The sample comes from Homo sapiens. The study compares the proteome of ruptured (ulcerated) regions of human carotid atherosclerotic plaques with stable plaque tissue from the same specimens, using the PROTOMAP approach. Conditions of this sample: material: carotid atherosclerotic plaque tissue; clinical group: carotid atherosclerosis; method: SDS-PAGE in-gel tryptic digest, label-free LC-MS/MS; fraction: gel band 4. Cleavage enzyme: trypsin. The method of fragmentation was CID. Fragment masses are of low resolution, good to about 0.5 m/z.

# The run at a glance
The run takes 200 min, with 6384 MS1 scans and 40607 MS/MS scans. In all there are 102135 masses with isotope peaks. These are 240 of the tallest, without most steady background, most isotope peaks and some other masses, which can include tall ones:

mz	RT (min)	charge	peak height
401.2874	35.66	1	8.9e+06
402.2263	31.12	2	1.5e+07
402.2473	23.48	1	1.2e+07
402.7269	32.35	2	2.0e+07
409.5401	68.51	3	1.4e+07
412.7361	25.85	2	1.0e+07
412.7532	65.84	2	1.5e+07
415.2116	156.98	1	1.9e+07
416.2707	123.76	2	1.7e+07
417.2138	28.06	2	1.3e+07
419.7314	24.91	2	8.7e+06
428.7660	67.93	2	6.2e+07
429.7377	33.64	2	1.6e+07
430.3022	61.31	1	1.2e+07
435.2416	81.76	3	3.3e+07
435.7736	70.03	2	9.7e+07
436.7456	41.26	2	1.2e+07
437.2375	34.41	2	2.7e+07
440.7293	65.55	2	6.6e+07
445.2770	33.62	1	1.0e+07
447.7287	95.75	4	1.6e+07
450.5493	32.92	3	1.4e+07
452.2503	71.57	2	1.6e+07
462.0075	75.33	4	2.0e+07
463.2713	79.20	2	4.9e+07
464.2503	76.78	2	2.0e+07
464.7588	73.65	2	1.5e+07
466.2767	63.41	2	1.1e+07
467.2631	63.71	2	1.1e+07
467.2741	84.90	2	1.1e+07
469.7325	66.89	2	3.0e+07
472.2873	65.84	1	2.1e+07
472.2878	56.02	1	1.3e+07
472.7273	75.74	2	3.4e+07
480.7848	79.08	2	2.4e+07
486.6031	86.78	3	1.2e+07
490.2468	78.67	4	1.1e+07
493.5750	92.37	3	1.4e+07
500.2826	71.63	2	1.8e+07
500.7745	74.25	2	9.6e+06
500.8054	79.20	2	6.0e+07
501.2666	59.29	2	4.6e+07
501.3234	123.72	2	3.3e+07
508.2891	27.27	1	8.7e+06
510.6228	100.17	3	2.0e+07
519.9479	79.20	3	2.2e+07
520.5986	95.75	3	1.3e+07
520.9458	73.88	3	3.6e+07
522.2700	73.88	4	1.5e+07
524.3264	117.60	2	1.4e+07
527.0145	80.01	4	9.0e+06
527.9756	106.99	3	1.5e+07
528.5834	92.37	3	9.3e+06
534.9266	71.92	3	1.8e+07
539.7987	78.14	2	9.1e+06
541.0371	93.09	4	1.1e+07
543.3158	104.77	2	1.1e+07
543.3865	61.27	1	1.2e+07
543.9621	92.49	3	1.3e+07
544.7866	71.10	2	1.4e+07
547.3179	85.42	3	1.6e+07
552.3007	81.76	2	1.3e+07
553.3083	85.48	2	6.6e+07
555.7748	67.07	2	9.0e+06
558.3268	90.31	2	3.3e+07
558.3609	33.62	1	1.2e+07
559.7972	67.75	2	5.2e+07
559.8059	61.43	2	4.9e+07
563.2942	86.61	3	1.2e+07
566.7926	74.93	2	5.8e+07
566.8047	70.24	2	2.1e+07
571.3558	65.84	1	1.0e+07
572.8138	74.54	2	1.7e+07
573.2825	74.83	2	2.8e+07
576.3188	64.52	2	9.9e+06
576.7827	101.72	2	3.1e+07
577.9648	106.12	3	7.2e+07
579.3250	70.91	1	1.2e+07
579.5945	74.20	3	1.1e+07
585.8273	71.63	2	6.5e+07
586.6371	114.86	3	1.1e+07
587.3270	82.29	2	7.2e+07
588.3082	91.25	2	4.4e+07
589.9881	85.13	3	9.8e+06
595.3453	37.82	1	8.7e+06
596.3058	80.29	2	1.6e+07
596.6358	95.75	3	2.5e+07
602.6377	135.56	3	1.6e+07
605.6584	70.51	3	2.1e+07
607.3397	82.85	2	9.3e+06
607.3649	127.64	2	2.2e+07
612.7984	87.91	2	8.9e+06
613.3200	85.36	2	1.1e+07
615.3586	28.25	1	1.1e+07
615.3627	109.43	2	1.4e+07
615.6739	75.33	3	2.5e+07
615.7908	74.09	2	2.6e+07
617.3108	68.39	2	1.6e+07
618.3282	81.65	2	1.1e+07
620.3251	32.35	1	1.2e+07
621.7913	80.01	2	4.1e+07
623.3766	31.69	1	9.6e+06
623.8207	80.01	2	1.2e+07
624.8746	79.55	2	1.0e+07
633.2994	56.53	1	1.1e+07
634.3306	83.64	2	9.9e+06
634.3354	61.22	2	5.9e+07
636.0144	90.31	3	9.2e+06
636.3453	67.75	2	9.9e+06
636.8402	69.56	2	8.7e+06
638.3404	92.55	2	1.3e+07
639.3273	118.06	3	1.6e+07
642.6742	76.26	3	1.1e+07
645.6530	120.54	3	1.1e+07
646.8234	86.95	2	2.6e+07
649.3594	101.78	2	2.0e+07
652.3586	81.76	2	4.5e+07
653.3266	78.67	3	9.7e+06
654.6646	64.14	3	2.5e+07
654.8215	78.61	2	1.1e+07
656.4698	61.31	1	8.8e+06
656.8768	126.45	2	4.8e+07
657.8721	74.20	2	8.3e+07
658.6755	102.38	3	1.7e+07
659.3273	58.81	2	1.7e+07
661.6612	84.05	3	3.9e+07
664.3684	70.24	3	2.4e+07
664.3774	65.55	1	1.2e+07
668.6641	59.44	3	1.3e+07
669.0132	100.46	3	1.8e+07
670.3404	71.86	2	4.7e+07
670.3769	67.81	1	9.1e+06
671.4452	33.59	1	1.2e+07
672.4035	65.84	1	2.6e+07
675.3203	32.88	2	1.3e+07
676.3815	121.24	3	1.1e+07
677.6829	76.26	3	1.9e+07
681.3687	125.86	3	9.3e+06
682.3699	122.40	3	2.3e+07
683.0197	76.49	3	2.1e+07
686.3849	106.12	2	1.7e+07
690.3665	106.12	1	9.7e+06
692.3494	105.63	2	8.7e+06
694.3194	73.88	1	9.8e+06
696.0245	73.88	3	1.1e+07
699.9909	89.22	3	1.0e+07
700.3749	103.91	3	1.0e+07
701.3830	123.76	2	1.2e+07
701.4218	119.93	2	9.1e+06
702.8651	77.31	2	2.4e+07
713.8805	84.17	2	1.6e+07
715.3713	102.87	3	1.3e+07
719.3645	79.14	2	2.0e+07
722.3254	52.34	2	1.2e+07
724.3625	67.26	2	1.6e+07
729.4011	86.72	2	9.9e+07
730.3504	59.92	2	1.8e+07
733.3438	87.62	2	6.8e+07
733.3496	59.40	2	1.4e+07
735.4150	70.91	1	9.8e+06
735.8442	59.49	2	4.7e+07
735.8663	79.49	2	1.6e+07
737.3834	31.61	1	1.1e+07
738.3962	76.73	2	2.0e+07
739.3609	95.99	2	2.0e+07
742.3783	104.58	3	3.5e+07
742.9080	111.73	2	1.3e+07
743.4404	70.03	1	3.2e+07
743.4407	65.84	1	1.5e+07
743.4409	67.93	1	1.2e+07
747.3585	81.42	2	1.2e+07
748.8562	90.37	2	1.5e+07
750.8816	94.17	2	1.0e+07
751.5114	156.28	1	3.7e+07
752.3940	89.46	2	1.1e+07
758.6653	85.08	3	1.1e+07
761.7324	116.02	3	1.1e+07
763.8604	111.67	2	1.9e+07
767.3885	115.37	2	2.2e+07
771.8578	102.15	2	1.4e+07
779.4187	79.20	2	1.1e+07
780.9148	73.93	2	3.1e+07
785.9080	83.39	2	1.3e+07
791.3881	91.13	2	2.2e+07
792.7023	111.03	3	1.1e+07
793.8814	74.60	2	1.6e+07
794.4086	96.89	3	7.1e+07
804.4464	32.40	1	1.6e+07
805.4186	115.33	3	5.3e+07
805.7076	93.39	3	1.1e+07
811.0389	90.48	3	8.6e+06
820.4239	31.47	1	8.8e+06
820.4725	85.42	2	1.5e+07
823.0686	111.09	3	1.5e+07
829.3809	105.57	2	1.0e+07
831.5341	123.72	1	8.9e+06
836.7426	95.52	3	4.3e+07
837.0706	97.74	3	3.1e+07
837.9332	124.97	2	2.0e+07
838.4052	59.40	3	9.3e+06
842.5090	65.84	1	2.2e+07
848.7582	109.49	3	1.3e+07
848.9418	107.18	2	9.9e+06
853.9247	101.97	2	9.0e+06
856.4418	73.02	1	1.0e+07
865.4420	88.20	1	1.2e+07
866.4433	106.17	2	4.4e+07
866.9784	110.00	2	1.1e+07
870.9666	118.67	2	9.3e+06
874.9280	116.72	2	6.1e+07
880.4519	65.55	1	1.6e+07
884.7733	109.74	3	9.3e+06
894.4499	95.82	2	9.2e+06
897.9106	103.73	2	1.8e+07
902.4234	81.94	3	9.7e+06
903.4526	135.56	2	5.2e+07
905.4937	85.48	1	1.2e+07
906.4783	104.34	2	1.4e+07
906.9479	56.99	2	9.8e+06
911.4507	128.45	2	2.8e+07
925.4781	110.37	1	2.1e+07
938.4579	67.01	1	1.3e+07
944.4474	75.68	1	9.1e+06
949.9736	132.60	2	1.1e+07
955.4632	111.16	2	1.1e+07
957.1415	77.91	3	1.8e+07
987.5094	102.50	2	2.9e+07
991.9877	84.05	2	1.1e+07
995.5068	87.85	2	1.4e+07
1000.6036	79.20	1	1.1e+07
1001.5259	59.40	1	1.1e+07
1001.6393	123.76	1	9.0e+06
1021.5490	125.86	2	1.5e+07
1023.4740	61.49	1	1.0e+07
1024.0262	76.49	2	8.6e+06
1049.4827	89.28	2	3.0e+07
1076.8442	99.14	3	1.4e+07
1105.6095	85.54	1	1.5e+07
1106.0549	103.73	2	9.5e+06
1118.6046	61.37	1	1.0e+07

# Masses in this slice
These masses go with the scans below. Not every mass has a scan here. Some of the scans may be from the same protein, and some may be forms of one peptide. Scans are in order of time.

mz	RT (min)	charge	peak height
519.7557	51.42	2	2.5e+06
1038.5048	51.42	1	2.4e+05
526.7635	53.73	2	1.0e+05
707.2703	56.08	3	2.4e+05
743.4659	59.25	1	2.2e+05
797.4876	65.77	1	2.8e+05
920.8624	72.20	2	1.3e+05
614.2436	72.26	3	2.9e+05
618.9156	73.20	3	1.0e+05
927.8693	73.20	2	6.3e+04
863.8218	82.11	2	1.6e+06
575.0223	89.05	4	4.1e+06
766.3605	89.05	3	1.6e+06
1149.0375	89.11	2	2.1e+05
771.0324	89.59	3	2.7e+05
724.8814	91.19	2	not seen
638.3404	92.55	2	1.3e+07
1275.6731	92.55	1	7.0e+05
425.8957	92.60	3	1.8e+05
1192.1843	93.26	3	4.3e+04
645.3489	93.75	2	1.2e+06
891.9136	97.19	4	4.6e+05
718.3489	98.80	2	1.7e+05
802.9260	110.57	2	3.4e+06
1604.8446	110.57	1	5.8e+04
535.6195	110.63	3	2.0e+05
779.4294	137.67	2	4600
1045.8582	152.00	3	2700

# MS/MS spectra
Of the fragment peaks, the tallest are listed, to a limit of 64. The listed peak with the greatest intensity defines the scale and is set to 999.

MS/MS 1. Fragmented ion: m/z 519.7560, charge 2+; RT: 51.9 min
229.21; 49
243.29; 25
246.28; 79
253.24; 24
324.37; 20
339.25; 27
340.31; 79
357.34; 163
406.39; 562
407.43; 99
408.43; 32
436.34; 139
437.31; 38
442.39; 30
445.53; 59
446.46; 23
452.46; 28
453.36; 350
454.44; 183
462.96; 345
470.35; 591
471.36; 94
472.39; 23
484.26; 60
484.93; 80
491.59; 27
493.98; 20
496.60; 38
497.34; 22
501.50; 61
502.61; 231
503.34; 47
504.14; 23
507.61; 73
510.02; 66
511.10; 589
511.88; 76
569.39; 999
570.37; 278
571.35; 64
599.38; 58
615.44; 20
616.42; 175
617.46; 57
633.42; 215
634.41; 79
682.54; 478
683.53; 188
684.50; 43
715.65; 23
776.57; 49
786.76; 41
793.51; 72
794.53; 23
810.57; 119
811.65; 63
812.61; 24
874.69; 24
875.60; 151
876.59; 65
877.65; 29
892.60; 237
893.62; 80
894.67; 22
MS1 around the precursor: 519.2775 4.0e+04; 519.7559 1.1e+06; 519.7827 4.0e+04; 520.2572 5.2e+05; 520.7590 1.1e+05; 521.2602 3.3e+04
Assigned peaks:
246.28: y2
406.39: y3
569.39: y4
682.54: y5
810.57: y6
462.96: y7++
229.21: b3
357.34: b4
470.35: b5
633.42: b6
892.60: b8
339.25: b4-H2O
340.31: b4-NH3
452.46: b5-H2O
453.36: b5-NH3
615.44: b6-H2O
616.42: b6-NH3
875.60: b8-NH3
442.39: a5
511.10: parent-H2O++
407.43: y3 isotope
471.36: b5 isotope
570.37: y4 isotope
617.46: b6-NH3 isotope
634.41: b6 isotope
683.53: y5 isotope
811.65: y6 isotope
876.59: b8-NH3 isotope
893.62: b8 isotope
Interpretation: GGNQLYC(+57.02)VK
Probability correct: 0.99
Protein: Complement component C6 (C6, P13671)

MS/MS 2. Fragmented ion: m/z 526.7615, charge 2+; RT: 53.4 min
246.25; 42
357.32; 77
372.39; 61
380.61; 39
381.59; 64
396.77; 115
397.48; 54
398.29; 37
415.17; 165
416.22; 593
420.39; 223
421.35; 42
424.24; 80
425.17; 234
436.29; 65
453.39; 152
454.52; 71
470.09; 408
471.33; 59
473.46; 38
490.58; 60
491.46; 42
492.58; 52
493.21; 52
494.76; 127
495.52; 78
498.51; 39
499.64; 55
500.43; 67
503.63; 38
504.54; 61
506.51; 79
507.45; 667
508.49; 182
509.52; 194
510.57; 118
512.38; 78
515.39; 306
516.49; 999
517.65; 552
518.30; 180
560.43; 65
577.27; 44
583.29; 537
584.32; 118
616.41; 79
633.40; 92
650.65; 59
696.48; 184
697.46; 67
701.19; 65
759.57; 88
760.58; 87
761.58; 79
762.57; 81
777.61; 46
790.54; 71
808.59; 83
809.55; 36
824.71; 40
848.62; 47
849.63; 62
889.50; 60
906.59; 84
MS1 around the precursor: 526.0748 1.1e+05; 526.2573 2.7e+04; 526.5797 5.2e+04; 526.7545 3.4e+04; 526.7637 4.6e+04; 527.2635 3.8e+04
Relative to scan 1, this peptide measures about 14.01 Da heavier. Recurring here: that scan's b4, b6 and y2. Moved by the same mass: that scan's b8 to 906.59, y3 to 420.39, y4 to 583.29, y5 to 696.48.
Assigned peaks:
246.25: y2
420.39: y3
583.29: y4
696.48: y5
357.32: b4
633.40: b6
906.59: b8
453.39: b5-NH3
616.41: b6-NH3
790.54: b7-NH3
889.50: b8-NH3
470.09: y7++ or b5
421.35: y3 isotope
584.32: y4 isotope
697.46: y5 isotope
Interpretation: GGNQLYC(+71.04)VK
Probability correct: 0.90
Protein: Complement component C6 (C6, P13671)

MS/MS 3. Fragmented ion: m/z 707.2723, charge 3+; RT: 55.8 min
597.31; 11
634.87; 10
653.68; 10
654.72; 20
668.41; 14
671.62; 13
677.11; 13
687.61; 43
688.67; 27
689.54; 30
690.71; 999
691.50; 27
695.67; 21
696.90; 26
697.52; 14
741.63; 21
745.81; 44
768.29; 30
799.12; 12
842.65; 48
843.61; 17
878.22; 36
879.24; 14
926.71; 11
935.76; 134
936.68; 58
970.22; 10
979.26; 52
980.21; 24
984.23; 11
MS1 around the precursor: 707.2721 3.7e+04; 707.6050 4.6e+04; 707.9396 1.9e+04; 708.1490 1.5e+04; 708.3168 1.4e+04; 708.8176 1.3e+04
Assigned peaks:
741.63: y12++
842.65: y14++
878.22: y15++
935.76: y16++
Interpretation: YSDASDC(+57.02)HGEDSQAFC(+57.02)E(+14.02)K
Probability correct: 0.60
Other contenders: YSDASDC(+57.02)HGE(+14.02)DSQAFC(+57.02)EK (confidence 0.10); YSDASD(+14.02)C(+57.02)HGEDSQAFC(+57.02)EK (confidence 0.10); anything else (confidence 0.20)
The fragments leave the site open.
Protein: Alpha-2-macroglobulin (A2M, P01023), if the peptide is right

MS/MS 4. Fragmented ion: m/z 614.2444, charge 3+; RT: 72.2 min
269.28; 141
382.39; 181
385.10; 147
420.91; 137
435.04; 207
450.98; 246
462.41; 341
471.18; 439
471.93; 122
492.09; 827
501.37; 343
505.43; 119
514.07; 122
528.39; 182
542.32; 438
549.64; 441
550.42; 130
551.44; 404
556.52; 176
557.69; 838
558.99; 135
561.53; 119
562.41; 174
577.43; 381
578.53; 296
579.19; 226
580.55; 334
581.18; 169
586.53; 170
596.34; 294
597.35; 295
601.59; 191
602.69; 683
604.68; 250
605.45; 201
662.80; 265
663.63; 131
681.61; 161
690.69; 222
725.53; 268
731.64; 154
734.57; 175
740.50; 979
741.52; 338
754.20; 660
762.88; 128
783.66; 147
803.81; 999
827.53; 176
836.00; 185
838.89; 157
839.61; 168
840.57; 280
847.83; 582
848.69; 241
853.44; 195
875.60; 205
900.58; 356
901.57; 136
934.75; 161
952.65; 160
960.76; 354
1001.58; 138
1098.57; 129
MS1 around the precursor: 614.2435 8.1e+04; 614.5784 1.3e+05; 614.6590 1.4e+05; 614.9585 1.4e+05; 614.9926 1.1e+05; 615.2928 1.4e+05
Assigned peaks:
462.41: y3
577.43: y4
740.50: y5
900.58: y6
450.98: y6++
1001.58: y7
501.37: y7++
558.99: y8++
505.43: b4
562.41: b5
725.53: b6
840.57: b7
420.91: b7++
471.18: b8++
551.44: b9++
690.69: b11++
847.83: b13++
681.61: b11-H2O++
783.66: b12++ or y12-H2O++
741.52: y5 isotope
901.57: y6 isotope
Interpretation: KESC(+57.02)GYDTC(+57.02)YDWEK
Probability correct: 0.99
Protein: Complement component C6 (C6, P13671)

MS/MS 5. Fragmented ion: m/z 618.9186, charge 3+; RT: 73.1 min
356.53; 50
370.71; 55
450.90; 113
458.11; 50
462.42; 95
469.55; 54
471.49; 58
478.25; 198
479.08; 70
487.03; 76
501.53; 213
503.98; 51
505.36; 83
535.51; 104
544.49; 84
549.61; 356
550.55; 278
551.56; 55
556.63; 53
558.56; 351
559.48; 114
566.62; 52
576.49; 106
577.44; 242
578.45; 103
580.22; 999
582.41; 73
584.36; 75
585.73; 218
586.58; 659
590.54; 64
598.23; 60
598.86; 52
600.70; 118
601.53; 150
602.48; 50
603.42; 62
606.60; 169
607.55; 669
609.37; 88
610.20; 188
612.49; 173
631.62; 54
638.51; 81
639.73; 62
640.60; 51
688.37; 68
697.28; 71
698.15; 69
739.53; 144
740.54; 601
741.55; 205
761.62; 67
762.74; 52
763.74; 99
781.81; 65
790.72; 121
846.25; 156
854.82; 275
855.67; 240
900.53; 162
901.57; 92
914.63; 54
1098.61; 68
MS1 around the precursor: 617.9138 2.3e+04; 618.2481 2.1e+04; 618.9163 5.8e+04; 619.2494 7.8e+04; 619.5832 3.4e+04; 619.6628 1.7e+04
Against scan 4, the neutral mass is about 14.02 Da heavier. Recurring here: that scan's y3, y4, y5, y6, y6++ and y7++. Moved by the same mass, divided by the ion's charge: scan 4's b5 to 576.49, b6 to 739.53, b8++ to 478.25, b9++ to 558.56.
Assigned peaks:
462.42: y3
577.44: y4
740.54: y5
900.53: y6
450.90: y6++
501.53: y7++
576.49: b5
739.53: b6
478.25: b8++
558.56: b9++
549.61: b9-H2O++
790.72: b12++ or y12-H2O++
578.45: y4 isotope
741.55: y5 isotope
901.57: y6 isotope
Interpretation: KESC(+71.04)GYDTC(+57.02)YDWEK
Probability correct: 0.60
Other contenders: anything else (confidence 0.40)
Protein: Complement component C6 (C6, P13671), if the peptide is right

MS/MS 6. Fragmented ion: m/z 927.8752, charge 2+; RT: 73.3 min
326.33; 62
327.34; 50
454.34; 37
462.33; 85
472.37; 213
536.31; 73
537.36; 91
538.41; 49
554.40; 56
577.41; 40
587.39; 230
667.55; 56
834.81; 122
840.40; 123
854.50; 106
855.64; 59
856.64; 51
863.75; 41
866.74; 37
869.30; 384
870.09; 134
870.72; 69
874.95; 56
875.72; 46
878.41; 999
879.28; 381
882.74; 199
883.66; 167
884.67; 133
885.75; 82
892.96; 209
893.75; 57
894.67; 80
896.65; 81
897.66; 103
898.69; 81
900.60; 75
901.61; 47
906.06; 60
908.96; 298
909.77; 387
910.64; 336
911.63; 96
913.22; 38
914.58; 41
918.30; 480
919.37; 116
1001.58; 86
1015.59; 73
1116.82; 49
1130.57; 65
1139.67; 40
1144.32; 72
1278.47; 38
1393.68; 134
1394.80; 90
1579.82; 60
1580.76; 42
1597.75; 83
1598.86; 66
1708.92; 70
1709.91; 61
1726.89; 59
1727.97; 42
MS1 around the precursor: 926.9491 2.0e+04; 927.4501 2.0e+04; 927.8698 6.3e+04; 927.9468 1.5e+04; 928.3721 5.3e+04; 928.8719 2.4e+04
Assigned peaks:
462.33: y3
577.41: y4
914.58: y6
1015.59: y7
1130.57: y8
1597.75: y12
1726.89: y13
840.40: b7
1278.47: b10
1393.68: b11
1394.80: b11 isotope
1598.86: y12 isotope
1727.97: y13 isotope
Interpretation: KESC(+57.02)GYDTC(+71.04)YDWEK
Probability correct: 0.40
Other contenders: anything else (confidence 0.60)
Protein: Complement component C6 (C6, P13671), if the peptide is right

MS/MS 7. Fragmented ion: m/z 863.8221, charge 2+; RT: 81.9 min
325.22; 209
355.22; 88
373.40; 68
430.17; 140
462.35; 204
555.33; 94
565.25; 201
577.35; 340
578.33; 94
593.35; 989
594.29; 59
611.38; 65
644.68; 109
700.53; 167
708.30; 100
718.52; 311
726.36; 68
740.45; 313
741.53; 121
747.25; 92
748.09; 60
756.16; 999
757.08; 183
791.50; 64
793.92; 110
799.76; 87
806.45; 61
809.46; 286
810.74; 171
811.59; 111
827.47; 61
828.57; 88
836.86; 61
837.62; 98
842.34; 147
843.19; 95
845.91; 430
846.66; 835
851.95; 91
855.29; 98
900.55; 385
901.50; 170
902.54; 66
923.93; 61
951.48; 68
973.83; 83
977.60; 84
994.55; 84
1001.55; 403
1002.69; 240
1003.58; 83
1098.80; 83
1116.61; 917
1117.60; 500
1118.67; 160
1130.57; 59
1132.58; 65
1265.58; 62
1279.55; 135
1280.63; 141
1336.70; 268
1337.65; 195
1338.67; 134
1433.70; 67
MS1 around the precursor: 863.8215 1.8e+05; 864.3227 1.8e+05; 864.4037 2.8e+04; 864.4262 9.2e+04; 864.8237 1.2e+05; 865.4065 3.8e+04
Against scan 4, this peptide measures about 114.08 Da lighter. Recurring here: that scan's y3, y4, y5, y6 and y7. Shifted by that mass: that scan's b6 to 611.38 (b5 here), b7 to 726.36 (b6 here).
Assigned peaks:
462.35: y3
577.35: y4
740.45: y5
900.55: y6
1001.55: y7
1116.61: y8
1279.55: y9
1336.70: y10
756.16: y11++
611.38: b5
726.36: b6
827.47: b7
1265.58: b10
373.40: b3-H2O
430.17: b4-H2O
593.35: b5-H2O
708.30: b6-H2O
809.46: b7-H2O
1132.58: b9-H2O
1433.70: b11-H2O
578.33: y4 isotope
741.53: y5 isotope
901.50: y6 isotope
1002.69: y7 isotope
1117.60: y8 isotope
1337.65: y10 isotope
Interpretation: ESC(+71.04)GYDTC(+57.02)YDWEK
Probability correct: 0.90
Protein: Complement component C6 (C6, P13671)

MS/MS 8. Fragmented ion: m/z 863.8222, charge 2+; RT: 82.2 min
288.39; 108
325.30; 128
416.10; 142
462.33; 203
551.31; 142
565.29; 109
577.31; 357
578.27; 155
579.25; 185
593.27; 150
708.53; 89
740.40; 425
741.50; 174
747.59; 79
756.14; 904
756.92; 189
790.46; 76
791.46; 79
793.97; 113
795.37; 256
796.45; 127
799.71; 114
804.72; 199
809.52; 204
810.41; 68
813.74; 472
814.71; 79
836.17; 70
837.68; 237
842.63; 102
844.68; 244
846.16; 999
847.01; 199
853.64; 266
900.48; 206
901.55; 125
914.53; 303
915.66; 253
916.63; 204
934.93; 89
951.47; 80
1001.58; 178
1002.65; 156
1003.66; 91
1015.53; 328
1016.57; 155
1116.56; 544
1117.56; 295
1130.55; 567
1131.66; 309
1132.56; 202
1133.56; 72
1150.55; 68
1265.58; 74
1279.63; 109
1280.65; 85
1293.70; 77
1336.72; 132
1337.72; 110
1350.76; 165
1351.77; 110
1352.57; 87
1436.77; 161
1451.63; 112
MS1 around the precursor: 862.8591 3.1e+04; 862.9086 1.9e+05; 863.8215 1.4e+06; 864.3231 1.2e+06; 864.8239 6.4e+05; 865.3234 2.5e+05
Same precursor as scan 7 and at about the same time. A modification may sit on another residue here, which would move the fragments between the two sites. The peaks in common include scan 7's b10, y3, y4, y5 and y11++.
Assigned peaks:
462.33: y3
577.31: y4
740.40: y5
914.53: y6
1015.53: y7
1130.55: y8
1293.70: y9
1350.76: y10
756.14: y11++
1150.55: b9
1265.58: b10
1451.63: b11
790.46: y12-H2O++
579.25: b5-H2O
795.37: b7-H2O
578.27: y4 isotope
741.50: y5 isotope
796.45: b7-H2O isotope
1016.57: y7 isotope
1131.66: y8 isotope
1351.77: y10 isotope
Interpretation: ESC(+57.02)GYDTC(+71.04)YDWEK
Probability correct: 0.75
Other contenders: anything else (confidence 0.25)
Protein: Complement component C6 (C6, P13671), if the peptide is right

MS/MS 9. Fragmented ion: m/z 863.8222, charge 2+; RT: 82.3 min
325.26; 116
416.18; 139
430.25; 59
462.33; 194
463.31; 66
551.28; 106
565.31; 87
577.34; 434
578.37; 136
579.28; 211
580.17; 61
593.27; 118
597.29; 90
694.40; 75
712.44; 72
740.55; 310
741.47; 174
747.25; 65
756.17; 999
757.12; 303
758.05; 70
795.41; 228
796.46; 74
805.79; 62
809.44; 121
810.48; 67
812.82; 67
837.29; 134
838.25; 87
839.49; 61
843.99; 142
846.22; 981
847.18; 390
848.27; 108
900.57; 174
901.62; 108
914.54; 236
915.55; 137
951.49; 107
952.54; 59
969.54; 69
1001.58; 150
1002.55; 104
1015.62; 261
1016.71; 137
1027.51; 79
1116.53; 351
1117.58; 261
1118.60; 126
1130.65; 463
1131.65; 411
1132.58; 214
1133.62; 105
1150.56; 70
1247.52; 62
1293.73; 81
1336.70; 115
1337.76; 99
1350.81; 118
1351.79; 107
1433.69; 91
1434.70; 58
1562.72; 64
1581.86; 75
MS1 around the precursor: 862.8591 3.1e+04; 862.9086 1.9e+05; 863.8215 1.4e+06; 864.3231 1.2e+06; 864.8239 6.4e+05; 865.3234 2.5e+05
The same precursor as scan 7 and at about the same time. A modification may sit on another residue here, which would move the fragments between the two sites. Shared peaks include scan 7's y3, y4, y5 and y11++.
Assigned peaks:
462.33: y3
577.34: y4
740.55: y5
914.54: y6
1015.62: y7
1130.65: y8
1293.73: y9
1350.81: y10
756.17: y11++
597.29: b5
712.44: b6
1150.56: b9
416.18: b4-H2O
579.28: b5-H2O
694.40: b6-H2O
795.41: b7-H2O
969.54: b8-H2O
1247.52: b10-H2O
1433.69: b11-H2O
1562.72: b12-H2O
463.31: y3 isotope
578.37: y4 isotope
580.17: b5-H2O isotope
741.47: y5 isotope
796.46: b7-H2O isotope
915.55: y6 isotope
1016.71: y7 isotope
1131.65: y8 isotope
1351.79: y10 isotope
1434.70: b11-H2O isotope
Interpretation: ESC(+57.02)GYDTC(+71.04)YDWEK
Probability correct: 0.90
Protein: Complement component C6 (C6, P13671)

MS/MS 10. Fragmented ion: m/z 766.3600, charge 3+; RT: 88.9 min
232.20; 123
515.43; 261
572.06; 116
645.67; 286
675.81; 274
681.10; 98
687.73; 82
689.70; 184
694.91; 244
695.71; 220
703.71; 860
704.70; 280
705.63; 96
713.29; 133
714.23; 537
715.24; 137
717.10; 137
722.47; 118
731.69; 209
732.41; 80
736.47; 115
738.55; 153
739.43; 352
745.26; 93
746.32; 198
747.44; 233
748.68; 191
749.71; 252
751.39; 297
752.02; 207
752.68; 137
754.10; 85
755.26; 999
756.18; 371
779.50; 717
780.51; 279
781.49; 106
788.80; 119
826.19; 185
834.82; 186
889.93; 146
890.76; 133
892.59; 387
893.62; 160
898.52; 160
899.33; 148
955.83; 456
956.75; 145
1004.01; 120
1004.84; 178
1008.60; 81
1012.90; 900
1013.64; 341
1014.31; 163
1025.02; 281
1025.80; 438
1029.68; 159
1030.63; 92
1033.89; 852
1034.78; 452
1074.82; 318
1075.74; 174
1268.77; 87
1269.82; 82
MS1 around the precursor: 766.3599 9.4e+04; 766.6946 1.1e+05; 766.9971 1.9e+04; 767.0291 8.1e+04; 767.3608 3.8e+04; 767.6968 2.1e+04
Assigned peaks:
232.20: y2
722.47: y6
779.50: y7
892.59: y8
515.43: y9++
572.06: y10++
714.23: y12++
834.82: y14++
898.52: y15++
955.83: y16++
1012.90: y17++
1008.60: b8
1268.77: b10
703.71: b11++
788.80: b13++
1033.89: b17++
780.51: y7 isotope
893.62: y8 isotope
1269.82: b10 isotope
Interpretation: C(+57.02)LNNQQLHFLHIGSC(+57.02)QDGR
Probability correct: 0.99
Protein: Complement component C6 (C6, P13671)

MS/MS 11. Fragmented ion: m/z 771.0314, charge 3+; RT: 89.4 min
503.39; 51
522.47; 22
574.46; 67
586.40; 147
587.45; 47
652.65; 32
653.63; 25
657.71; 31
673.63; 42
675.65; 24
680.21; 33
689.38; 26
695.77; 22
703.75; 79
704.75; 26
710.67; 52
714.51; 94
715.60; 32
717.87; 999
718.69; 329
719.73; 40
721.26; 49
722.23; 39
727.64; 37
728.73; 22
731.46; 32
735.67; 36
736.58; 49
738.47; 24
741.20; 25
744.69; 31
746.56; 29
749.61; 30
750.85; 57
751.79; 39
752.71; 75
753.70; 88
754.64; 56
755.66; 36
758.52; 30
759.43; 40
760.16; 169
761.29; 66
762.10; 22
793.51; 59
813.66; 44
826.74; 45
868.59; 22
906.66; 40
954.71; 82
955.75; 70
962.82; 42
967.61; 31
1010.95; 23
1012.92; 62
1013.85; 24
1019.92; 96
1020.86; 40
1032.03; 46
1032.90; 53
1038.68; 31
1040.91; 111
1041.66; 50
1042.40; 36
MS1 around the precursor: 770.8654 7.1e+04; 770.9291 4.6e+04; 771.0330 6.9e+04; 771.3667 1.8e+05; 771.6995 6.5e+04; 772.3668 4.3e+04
Assigned peaks:
1019.92: y17++
717.87: y18+++
760.16: b12++
1040.91: b17++
Interpretation: C(+57.02)LNNQQLHFLHIGSC(+71.04)QDGR
Probability correct: 0.45
Other contenders: anything else (confidence 0.55)
Protein: Complement component C6 (C6, P13671), if the peptide is right

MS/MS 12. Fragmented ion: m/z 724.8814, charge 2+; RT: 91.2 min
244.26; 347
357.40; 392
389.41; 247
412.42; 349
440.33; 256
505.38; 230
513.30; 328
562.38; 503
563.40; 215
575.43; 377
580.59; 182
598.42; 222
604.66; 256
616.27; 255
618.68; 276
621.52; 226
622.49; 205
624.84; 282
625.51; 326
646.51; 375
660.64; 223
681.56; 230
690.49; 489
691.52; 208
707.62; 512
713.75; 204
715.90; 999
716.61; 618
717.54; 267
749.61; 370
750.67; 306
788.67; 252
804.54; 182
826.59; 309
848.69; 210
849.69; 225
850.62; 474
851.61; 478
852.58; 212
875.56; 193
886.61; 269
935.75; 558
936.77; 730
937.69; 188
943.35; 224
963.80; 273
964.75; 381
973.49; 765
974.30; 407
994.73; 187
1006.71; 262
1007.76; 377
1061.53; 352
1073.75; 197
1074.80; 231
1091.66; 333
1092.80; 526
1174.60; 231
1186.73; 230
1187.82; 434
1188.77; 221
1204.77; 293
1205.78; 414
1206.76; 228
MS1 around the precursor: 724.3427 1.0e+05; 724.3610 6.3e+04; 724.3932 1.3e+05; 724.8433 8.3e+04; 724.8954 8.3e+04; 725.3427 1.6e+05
Assigned peaks:
244.26: y2
357.40: y3
621.52: y5
849.69: y7
936.77: y8
1007.76: y9
513.30: b5
1092.80: b10
1205.78: b11
681.56: b7-H2O
1074.80: b10-H2O
715.90: parent-H2O++
937.69: y8 isotope
1206.76: b11 isotope
Interpretation: AEQLASVQ(+0.98)YTLPK
Probability correct: 0.75
Other contenders: anything else (confidence 0.25)
Protein: Tight junction protein 1 (TJP1, Q07157), if the peptide is right

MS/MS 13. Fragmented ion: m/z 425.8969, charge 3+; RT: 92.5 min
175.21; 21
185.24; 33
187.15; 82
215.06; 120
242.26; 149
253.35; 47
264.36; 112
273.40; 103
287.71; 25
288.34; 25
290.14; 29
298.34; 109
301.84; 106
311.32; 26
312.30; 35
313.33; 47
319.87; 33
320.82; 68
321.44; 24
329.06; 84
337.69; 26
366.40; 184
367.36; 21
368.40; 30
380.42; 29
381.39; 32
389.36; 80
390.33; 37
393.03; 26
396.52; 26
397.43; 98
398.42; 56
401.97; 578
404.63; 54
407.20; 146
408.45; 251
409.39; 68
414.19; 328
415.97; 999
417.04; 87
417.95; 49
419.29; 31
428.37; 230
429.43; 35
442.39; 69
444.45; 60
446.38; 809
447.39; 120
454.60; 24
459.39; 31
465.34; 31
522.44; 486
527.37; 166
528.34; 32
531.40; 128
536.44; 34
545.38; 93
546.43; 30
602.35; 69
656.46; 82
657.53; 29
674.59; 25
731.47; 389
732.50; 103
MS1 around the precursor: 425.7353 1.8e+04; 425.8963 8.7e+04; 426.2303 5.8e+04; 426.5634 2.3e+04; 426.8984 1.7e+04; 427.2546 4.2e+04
Assigned peaks:
175.21: y1
288.34: y2
389.36: y3
446.38: y4
545.38: y5
273.40: y5++
531.40: y9++
215.06: b2
442.39: b4
602.35: b5
301.84: b5++
731.47: b6
366.40: b6++
415.97: b7++
428.37: y4-H2O
264.36: y5-H2O++
522.44: y9-H2O++
187.15: a2
329.06: b3 or y6-H2O++
429.43: y4-H2O isotope
447.39: y4 isotope
546.43: y5 isotope
732.50: b6 isotope
Interpretation: TLNIC(+57.02)EVGTIR
Probability correct: 0.99
Protein: Complement component C6 (C6, P13671)

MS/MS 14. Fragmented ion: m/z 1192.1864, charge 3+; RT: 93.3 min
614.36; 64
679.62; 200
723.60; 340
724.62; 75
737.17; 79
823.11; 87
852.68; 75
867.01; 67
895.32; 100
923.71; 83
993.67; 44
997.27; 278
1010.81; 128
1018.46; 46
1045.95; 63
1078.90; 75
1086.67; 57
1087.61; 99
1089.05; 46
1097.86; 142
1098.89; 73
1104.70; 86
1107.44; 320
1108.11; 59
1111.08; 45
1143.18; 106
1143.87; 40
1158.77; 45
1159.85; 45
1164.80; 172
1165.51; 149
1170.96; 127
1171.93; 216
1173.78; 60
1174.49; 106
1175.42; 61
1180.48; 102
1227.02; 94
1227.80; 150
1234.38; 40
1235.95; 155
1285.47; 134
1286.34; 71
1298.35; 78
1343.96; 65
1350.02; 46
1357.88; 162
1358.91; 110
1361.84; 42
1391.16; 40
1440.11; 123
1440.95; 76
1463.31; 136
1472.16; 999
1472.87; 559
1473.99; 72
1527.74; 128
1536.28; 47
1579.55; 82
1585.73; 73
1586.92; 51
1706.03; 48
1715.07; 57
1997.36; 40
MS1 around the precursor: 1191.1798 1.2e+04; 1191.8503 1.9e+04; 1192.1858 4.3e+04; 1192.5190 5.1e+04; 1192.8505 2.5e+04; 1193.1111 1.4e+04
Assigned peaks: nothing assigned
Interpretation: unidentified

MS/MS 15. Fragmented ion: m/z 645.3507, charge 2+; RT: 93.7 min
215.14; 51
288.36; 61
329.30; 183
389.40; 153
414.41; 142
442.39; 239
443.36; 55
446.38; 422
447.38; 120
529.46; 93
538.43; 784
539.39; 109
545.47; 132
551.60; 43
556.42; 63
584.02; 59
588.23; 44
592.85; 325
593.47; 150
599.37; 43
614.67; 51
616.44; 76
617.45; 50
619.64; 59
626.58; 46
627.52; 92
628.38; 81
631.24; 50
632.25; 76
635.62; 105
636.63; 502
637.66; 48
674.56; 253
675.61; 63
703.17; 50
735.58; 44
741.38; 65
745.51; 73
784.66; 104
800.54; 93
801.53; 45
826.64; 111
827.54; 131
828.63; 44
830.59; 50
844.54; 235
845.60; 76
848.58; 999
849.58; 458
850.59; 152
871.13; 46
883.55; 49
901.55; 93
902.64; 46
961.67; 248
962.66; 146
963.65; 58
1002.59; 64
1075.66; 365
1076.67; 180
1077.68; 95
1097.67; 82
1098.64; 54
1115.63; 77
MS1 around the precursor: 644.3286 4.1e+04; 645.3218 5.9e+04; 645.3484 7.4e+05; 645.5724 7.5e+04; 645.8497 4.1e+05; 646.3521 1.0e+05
Compared with scan 13, the neutral mass is about 14.02 Da heavier. Recurring here: scan 13's b2, b4, y2, y3, y4 and y5. Moved by the same mass, divided by the ion's charge: that scan's b5 to 616.44, b6 to 745.51, y9++ to 538.43.
Assigned peaks:
288.36: y2
389.40: y3
446.38: y4
545.47: y5
674.56: y6
848.58: y7
961.67: y8
1075.66: y9
538.43: y9++
215.14: b2
329.30: b3
442.39: b4
616.44: b5
745.51: b6
844.54: b7
901.55: b8
1002.59: b9
1115.63: b10
830.59: y7-H2O
529.46: y9-H2O++
599.37: b5-NH3
827.54: b7-NH3
883.55: b8-H2O
1097.67: b10-H2O
414.41: a4
636.63: parent-H2O++
443.36: b4 isotope
447.38: y4 isotope
675.61: y6 isotope
828.63: b7-NH3 isotope
845.60: b7 isotope
849.58: y7 isotope
902.64: b8 isotope
962.66: y8 isotope
1076.67: y9 isotope
Interpretation: TLNIC(+71.04)EVGTIR
Probability correct: 0.75
Other contenders: anything else (confidence 0.25)
Protein: Complement component C6 (C6, P13671), if the peptide is right

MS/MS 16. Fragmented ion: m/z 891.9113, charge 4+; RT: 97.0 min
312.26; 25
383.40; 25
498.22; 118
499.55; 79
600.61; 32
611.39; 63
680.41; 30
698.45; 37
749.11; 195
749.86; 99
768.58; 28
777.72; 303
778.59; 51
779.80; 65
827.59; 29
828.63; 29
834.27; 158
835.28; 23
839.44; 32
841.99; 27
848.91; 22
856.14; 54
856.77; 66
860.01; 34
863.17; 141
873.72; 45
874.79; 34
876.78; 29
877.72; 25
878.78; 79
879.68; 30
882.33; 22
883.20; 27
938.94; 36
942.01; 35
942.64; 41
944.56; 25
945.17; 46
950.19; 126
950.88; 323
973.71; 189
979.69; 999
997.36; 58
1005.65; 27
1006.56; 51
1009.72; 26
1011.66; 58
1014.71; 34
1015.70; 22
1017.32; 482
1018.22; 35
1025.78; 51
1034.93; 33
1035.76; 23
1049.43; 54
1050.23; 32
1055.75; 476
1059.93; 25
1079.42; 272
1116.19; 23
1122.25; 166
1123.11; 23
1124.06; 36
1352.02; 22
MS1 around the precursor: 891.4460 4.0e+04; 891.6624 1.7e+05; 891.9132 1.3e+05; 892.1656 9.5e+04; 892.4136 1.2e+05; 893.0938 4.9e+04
Assigned peaks:
749.11: y15++
942.01: y19++
950.88: y27+++
979.69: y28+++
1017.32: y29+++
1055.75: y30+++
1079.42: y31+++
1122.25: y32+++
950.19: b17++
498.22: b5-H2O
777.72: b14++ or y16++
834.27: y17++ or y24+++
863.17: y25+++ or b8
973.71: y28-H2O+++ or b28-NH3+++
Interpretation: EAEADLSFDSYHSTQ(+0.98)TDLGPSLGKPGETSPPDSK
Probability correct: 0.70
Other contenders: anything else (confidence 0.30)
Protein: Ankycorbin (RAI14, Q9P0K7), if the peptide is right

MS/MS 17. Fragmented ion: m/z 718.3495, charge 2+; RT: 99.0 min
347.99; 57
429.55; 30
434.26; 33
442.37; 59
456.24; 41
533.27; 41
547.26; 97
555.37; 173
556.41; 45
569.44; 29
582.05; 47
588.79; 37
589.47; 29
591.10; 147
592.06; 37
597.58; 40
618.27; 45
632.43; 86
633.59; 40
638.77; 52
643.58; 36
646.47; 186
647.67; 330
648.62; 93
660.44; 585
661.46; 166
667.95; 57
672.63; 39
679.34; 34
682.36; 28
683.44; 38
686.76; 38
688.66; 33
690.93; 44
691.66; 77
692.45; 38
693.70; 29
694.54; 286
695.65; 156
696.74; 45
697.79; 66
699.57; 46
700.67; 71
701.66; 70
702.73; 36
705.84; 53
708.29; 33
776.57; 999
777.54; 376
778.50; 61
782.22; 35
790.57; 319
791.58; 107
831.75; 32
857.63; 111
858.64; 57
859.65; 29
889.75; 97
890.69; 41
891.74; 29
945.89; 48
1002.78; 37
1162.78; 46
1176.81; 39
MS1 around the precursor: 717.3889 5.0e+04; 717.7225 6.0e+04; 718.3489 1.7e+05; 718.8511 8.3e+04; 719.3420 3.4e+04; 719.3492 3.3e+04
Assigned peaks:
679.34: y5
776.57: y6
889.75: y7
1002.78: y8
1162.78: y9
434.26: b3
547.26: b4
660.44: b5
632.43: a5
661.46: b5 isotope
777.54: y6 isotope
890.69: y7 isotope
Interpretation: C(+71.04)VC(+57.02)LLPPQC(+57.02)FK
Probability correct: 0.55
Other contenders: anything else (confidence 0.45)
Protein: Complement component C6 (C6, P13671), if the peptide is right

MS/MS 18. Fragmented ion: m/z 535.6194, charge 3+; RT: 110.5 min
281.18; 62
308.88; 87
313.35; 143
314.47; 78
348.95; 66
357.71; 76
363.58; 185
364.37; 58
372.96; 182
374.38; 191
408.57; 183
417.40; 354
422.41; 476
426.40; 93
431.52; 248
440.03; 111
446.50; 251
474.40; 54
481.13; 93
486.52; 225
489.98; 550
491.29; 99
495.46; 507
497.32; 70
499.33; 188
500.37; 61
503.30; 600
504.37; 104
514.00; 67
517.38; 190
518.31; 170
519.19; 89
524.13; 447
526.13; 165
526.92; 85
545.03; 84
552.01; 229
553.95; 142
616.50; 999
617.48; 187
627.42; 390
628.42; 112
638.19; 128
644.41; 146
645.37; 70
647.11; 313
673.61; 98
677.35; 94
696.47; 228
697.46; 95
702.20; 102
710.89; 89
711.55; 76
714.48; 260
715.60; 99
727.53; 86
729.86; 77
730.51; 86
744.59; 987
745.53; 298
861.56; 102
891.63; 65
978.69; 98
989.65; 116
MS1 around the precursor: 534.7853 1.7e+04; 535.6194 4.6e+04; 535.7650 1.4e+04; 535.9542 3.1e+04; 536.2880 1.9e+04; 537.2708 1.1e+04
Assigned peaks:
374.38: y4
503.30: y5
616.50: y6
308.88: y6++
744.59: y7
372.96: y7++
891.63: y8
446.50: y8++
978.69: y9
489.98: y9++
553.95: y10++
647.11: y11++
710.89: y12++
313.35: b3
499.33: b4
627.42: b5
714.48: b6
861.56: b7
431.52: b7++
989.65: b8
495.46: b8++
552.01: b9++
673.61: b12++
729.86: b13++
727.53: y7-NH3
696.47: b6-H2O
422.41: b7-H2O++
486.52: b8-H2O++
500.37: b4 isotope
504.37: y5 isotope
617.48: y6 isotope
628.42: b5 isotope
715.60: b6 isotope
745.53: y7 isotope
Interpretation: IAQWQSFQLEGGLK
Probability correct: 0.99
Protein: Alpha-2-macroglobulin (A2M, P01023)

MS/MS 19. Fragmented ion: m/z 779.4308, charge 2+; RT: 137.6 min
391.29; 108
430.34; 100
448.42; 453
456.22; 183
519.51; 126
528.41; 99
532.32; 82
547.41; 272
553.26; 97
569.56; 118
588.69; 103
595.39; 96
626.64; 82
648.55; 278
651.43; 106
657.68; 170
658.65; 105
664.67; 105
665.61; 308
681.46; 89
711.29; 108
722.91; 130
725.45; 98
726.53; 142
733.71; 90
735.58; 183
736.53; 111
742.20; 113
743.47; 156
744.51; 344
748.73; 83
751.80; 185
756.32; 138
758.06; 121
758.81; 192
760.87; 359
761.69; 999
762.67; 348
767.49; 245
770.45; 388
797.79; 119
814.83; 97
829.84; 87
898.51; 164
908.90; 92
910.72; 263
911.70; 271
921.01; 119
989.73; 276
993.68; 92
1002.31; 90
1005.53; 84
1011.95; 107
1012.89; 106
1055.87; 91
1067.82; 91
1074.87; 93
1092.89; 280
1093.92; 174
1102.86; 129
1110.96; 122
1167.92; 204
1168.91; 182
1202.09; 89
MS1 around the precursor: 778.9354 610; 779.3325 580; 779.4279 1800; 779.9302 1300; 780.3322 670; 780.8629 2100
Assigned peaks:
391.29: y3
448.42: y4
547.41: y5
648.55: y6
761.69: y7
989.73: y9
1102.86: y10
665.61: y12++
569.56: b5
910.72: b8
1110.96: b10
1167.92: b11
430.34: y4-H2O
993.68: b9-H2O
1092.89: b10-H2O
770.45: parent-H2O++
762.67: y7 isotope
1093.92: b10-H2O isotope
1168.91: b11 isotope
Interpretation: DLQVIDLLTVGESR
Probability correct: 0.99
Protein: Thrombospondin-3 (THBS3, P49746)

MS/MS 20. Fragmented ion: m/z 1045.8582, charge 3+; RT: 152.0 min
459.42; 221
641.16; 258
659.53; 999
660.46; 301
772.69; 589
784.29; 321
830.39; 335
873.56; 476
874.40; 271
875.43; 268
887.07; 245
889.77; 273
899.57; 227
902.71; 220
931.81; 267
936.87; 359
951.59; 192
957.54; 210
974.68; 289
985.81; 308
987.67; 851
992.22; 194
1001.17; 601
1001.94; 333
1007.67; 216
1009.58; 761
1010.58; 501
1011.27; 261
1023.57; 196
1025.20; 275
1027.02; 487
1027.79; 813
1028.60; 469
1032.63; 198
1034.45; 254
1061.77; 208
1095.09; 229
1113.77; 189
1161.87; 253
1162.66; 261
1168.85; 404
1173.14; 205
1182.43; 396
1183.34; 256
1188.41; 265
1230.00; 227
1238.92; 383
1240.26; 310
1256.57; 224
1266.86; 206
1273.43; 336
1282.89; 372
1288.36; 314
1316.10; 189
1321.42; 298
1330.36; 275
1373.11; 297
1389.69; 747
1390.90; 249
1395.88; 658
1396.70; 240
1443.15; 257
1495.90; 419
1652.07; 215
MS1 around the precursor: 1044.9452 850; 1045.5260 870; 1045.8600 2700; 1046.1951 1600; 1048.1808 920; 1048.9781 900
Assigned peaks:
459.42: y4
659.53: y6
772.69: y7
873.56: y16++
987.67: y18++
1316.10: y25++
1161.87: b12
1389.69: b14
1182.43: b23++
1238.92: b24++
1173.14: b23-H2O++
1273.43: b25-H2O++
830.39: y15++ or b9-H2O
1256.57: y11 or y24-H2O++
660.46: y6 isotope
Interpretation: LSDSTTGADSLLDISSEADQQDLLSLLQAK at M+1
Probability correct: 0.45
Other contenders: LSDSTTGADSLLDISSEADQQ(+0.98)DLLSLLQAK (confidence 0.15); LSDSTTGADSLLDISSEADQ(+0.98)QDLLSLLQAK (confidence 0.15); anything else (confidence 0.25)
Protein: Ankycorbin (RAI14, Q9P0K7), if the peptide is right

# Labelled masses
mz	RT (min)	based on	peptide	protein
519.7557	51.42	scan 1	GGNQLYC(+57.02)VK	C6
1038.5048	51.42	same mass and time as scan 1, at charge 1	GGNQLYC(+57.02)VK	C6
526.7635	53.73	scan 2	GGNQLYC(+71.04)VK	C6
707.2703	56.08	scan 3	YSDASDC(+57.02)HGEDSQAFC(+57.02)E(+14.02)K (uncertain)	A2M, if the peptide is right
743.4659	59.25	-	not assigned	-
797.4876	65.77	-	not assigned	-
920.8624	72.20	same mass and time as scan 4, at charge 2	KESC(+57.02)GYDTC(+57.02)YDWEK	C6
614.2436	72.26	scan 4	KESC(+57.02)GYDTC(+57.02)YDWEK	C6
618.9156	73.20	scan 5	KESC(+71.04)GYDTC(+57.02)YDWEK (uncertain)	C6, if the peptide is right
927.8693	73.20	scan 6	KESC(+57.02)GYDTC(+71.04)YDWEK (only a guess)	C6, if the peptide is right
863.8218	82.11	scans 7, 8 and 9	ESC(+57.02)GYDTC(+71.04)YDWEK	C6
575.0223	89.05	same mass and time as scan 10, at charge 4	C(+57.02)LNNQQLHFLHIGSC(+57.02)QDGR	C6
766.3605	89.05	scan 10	C(+57.02)LNNQQLHFLHIGSC(+57.02)QDGR	C6
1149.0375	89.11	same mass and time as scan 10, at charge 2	C(+57.02)LNNQQLHFLHIGSC(+57.02)QDGR	C6
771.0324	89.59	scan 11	C(+57.02)LNNQQLHFLHIGSC(+71.04)QDGR (only a guess)	C6, if the peptide is right
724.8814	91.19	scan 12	AEQLASVQ(+0.98)YTLPK (uncertain)	TJP1, if the peptide is right
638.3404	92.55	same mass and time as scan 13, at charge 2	TLNIC(+57.02)EVGTIR	C6
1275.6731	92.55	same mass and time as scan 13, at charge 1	TLNIC(+57.02)EVGTIR	C6
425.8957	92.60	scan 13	TLNIC(+57.02)EVGTIR	C6
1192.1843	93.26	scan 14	not assigned	-
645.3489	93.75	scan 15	TLNIC(+71.04)EVGTIR (uncertain)	C6, if the peptide is right
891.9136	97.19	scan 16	EAEADLSFDSYHSTQ(+0.98)TDLGPSLGKPGETSPPDSK (uncertain)	RAI14, if the peptide is right
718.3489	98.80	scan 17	C(+71.04)VC(+57.02)LLPPQC(+57.02)FK (uncertain)	C6, if the peptide is right
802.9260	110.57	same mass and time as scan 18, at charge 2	IAQWQSFQLEGGLK	A2M
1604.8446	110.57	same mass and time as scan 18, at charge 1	IAQWQSFQLEGGLK	A2M
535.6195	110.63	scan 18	IAQWQSFQLEGGLK	A2M
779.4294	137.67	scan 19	DLQVIDLLTVGESR	THBS3
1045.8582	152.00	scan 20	LSDSTTGADSLLDISSEADQQDLLSLLQAK at M+1 (only a guess)	RAI14, if the peptide is right

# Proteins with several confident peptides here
- Scans 1, 2, 4, 7, 9, 10 and 13: 5 peptides of Complement component C6 (C6, P13671). These scans cover residues 823-841, 859-872, 891-899 and 908-918 of its 934 residues. Scans 5, 6, 8, 11, 15 and 17 may belong here too.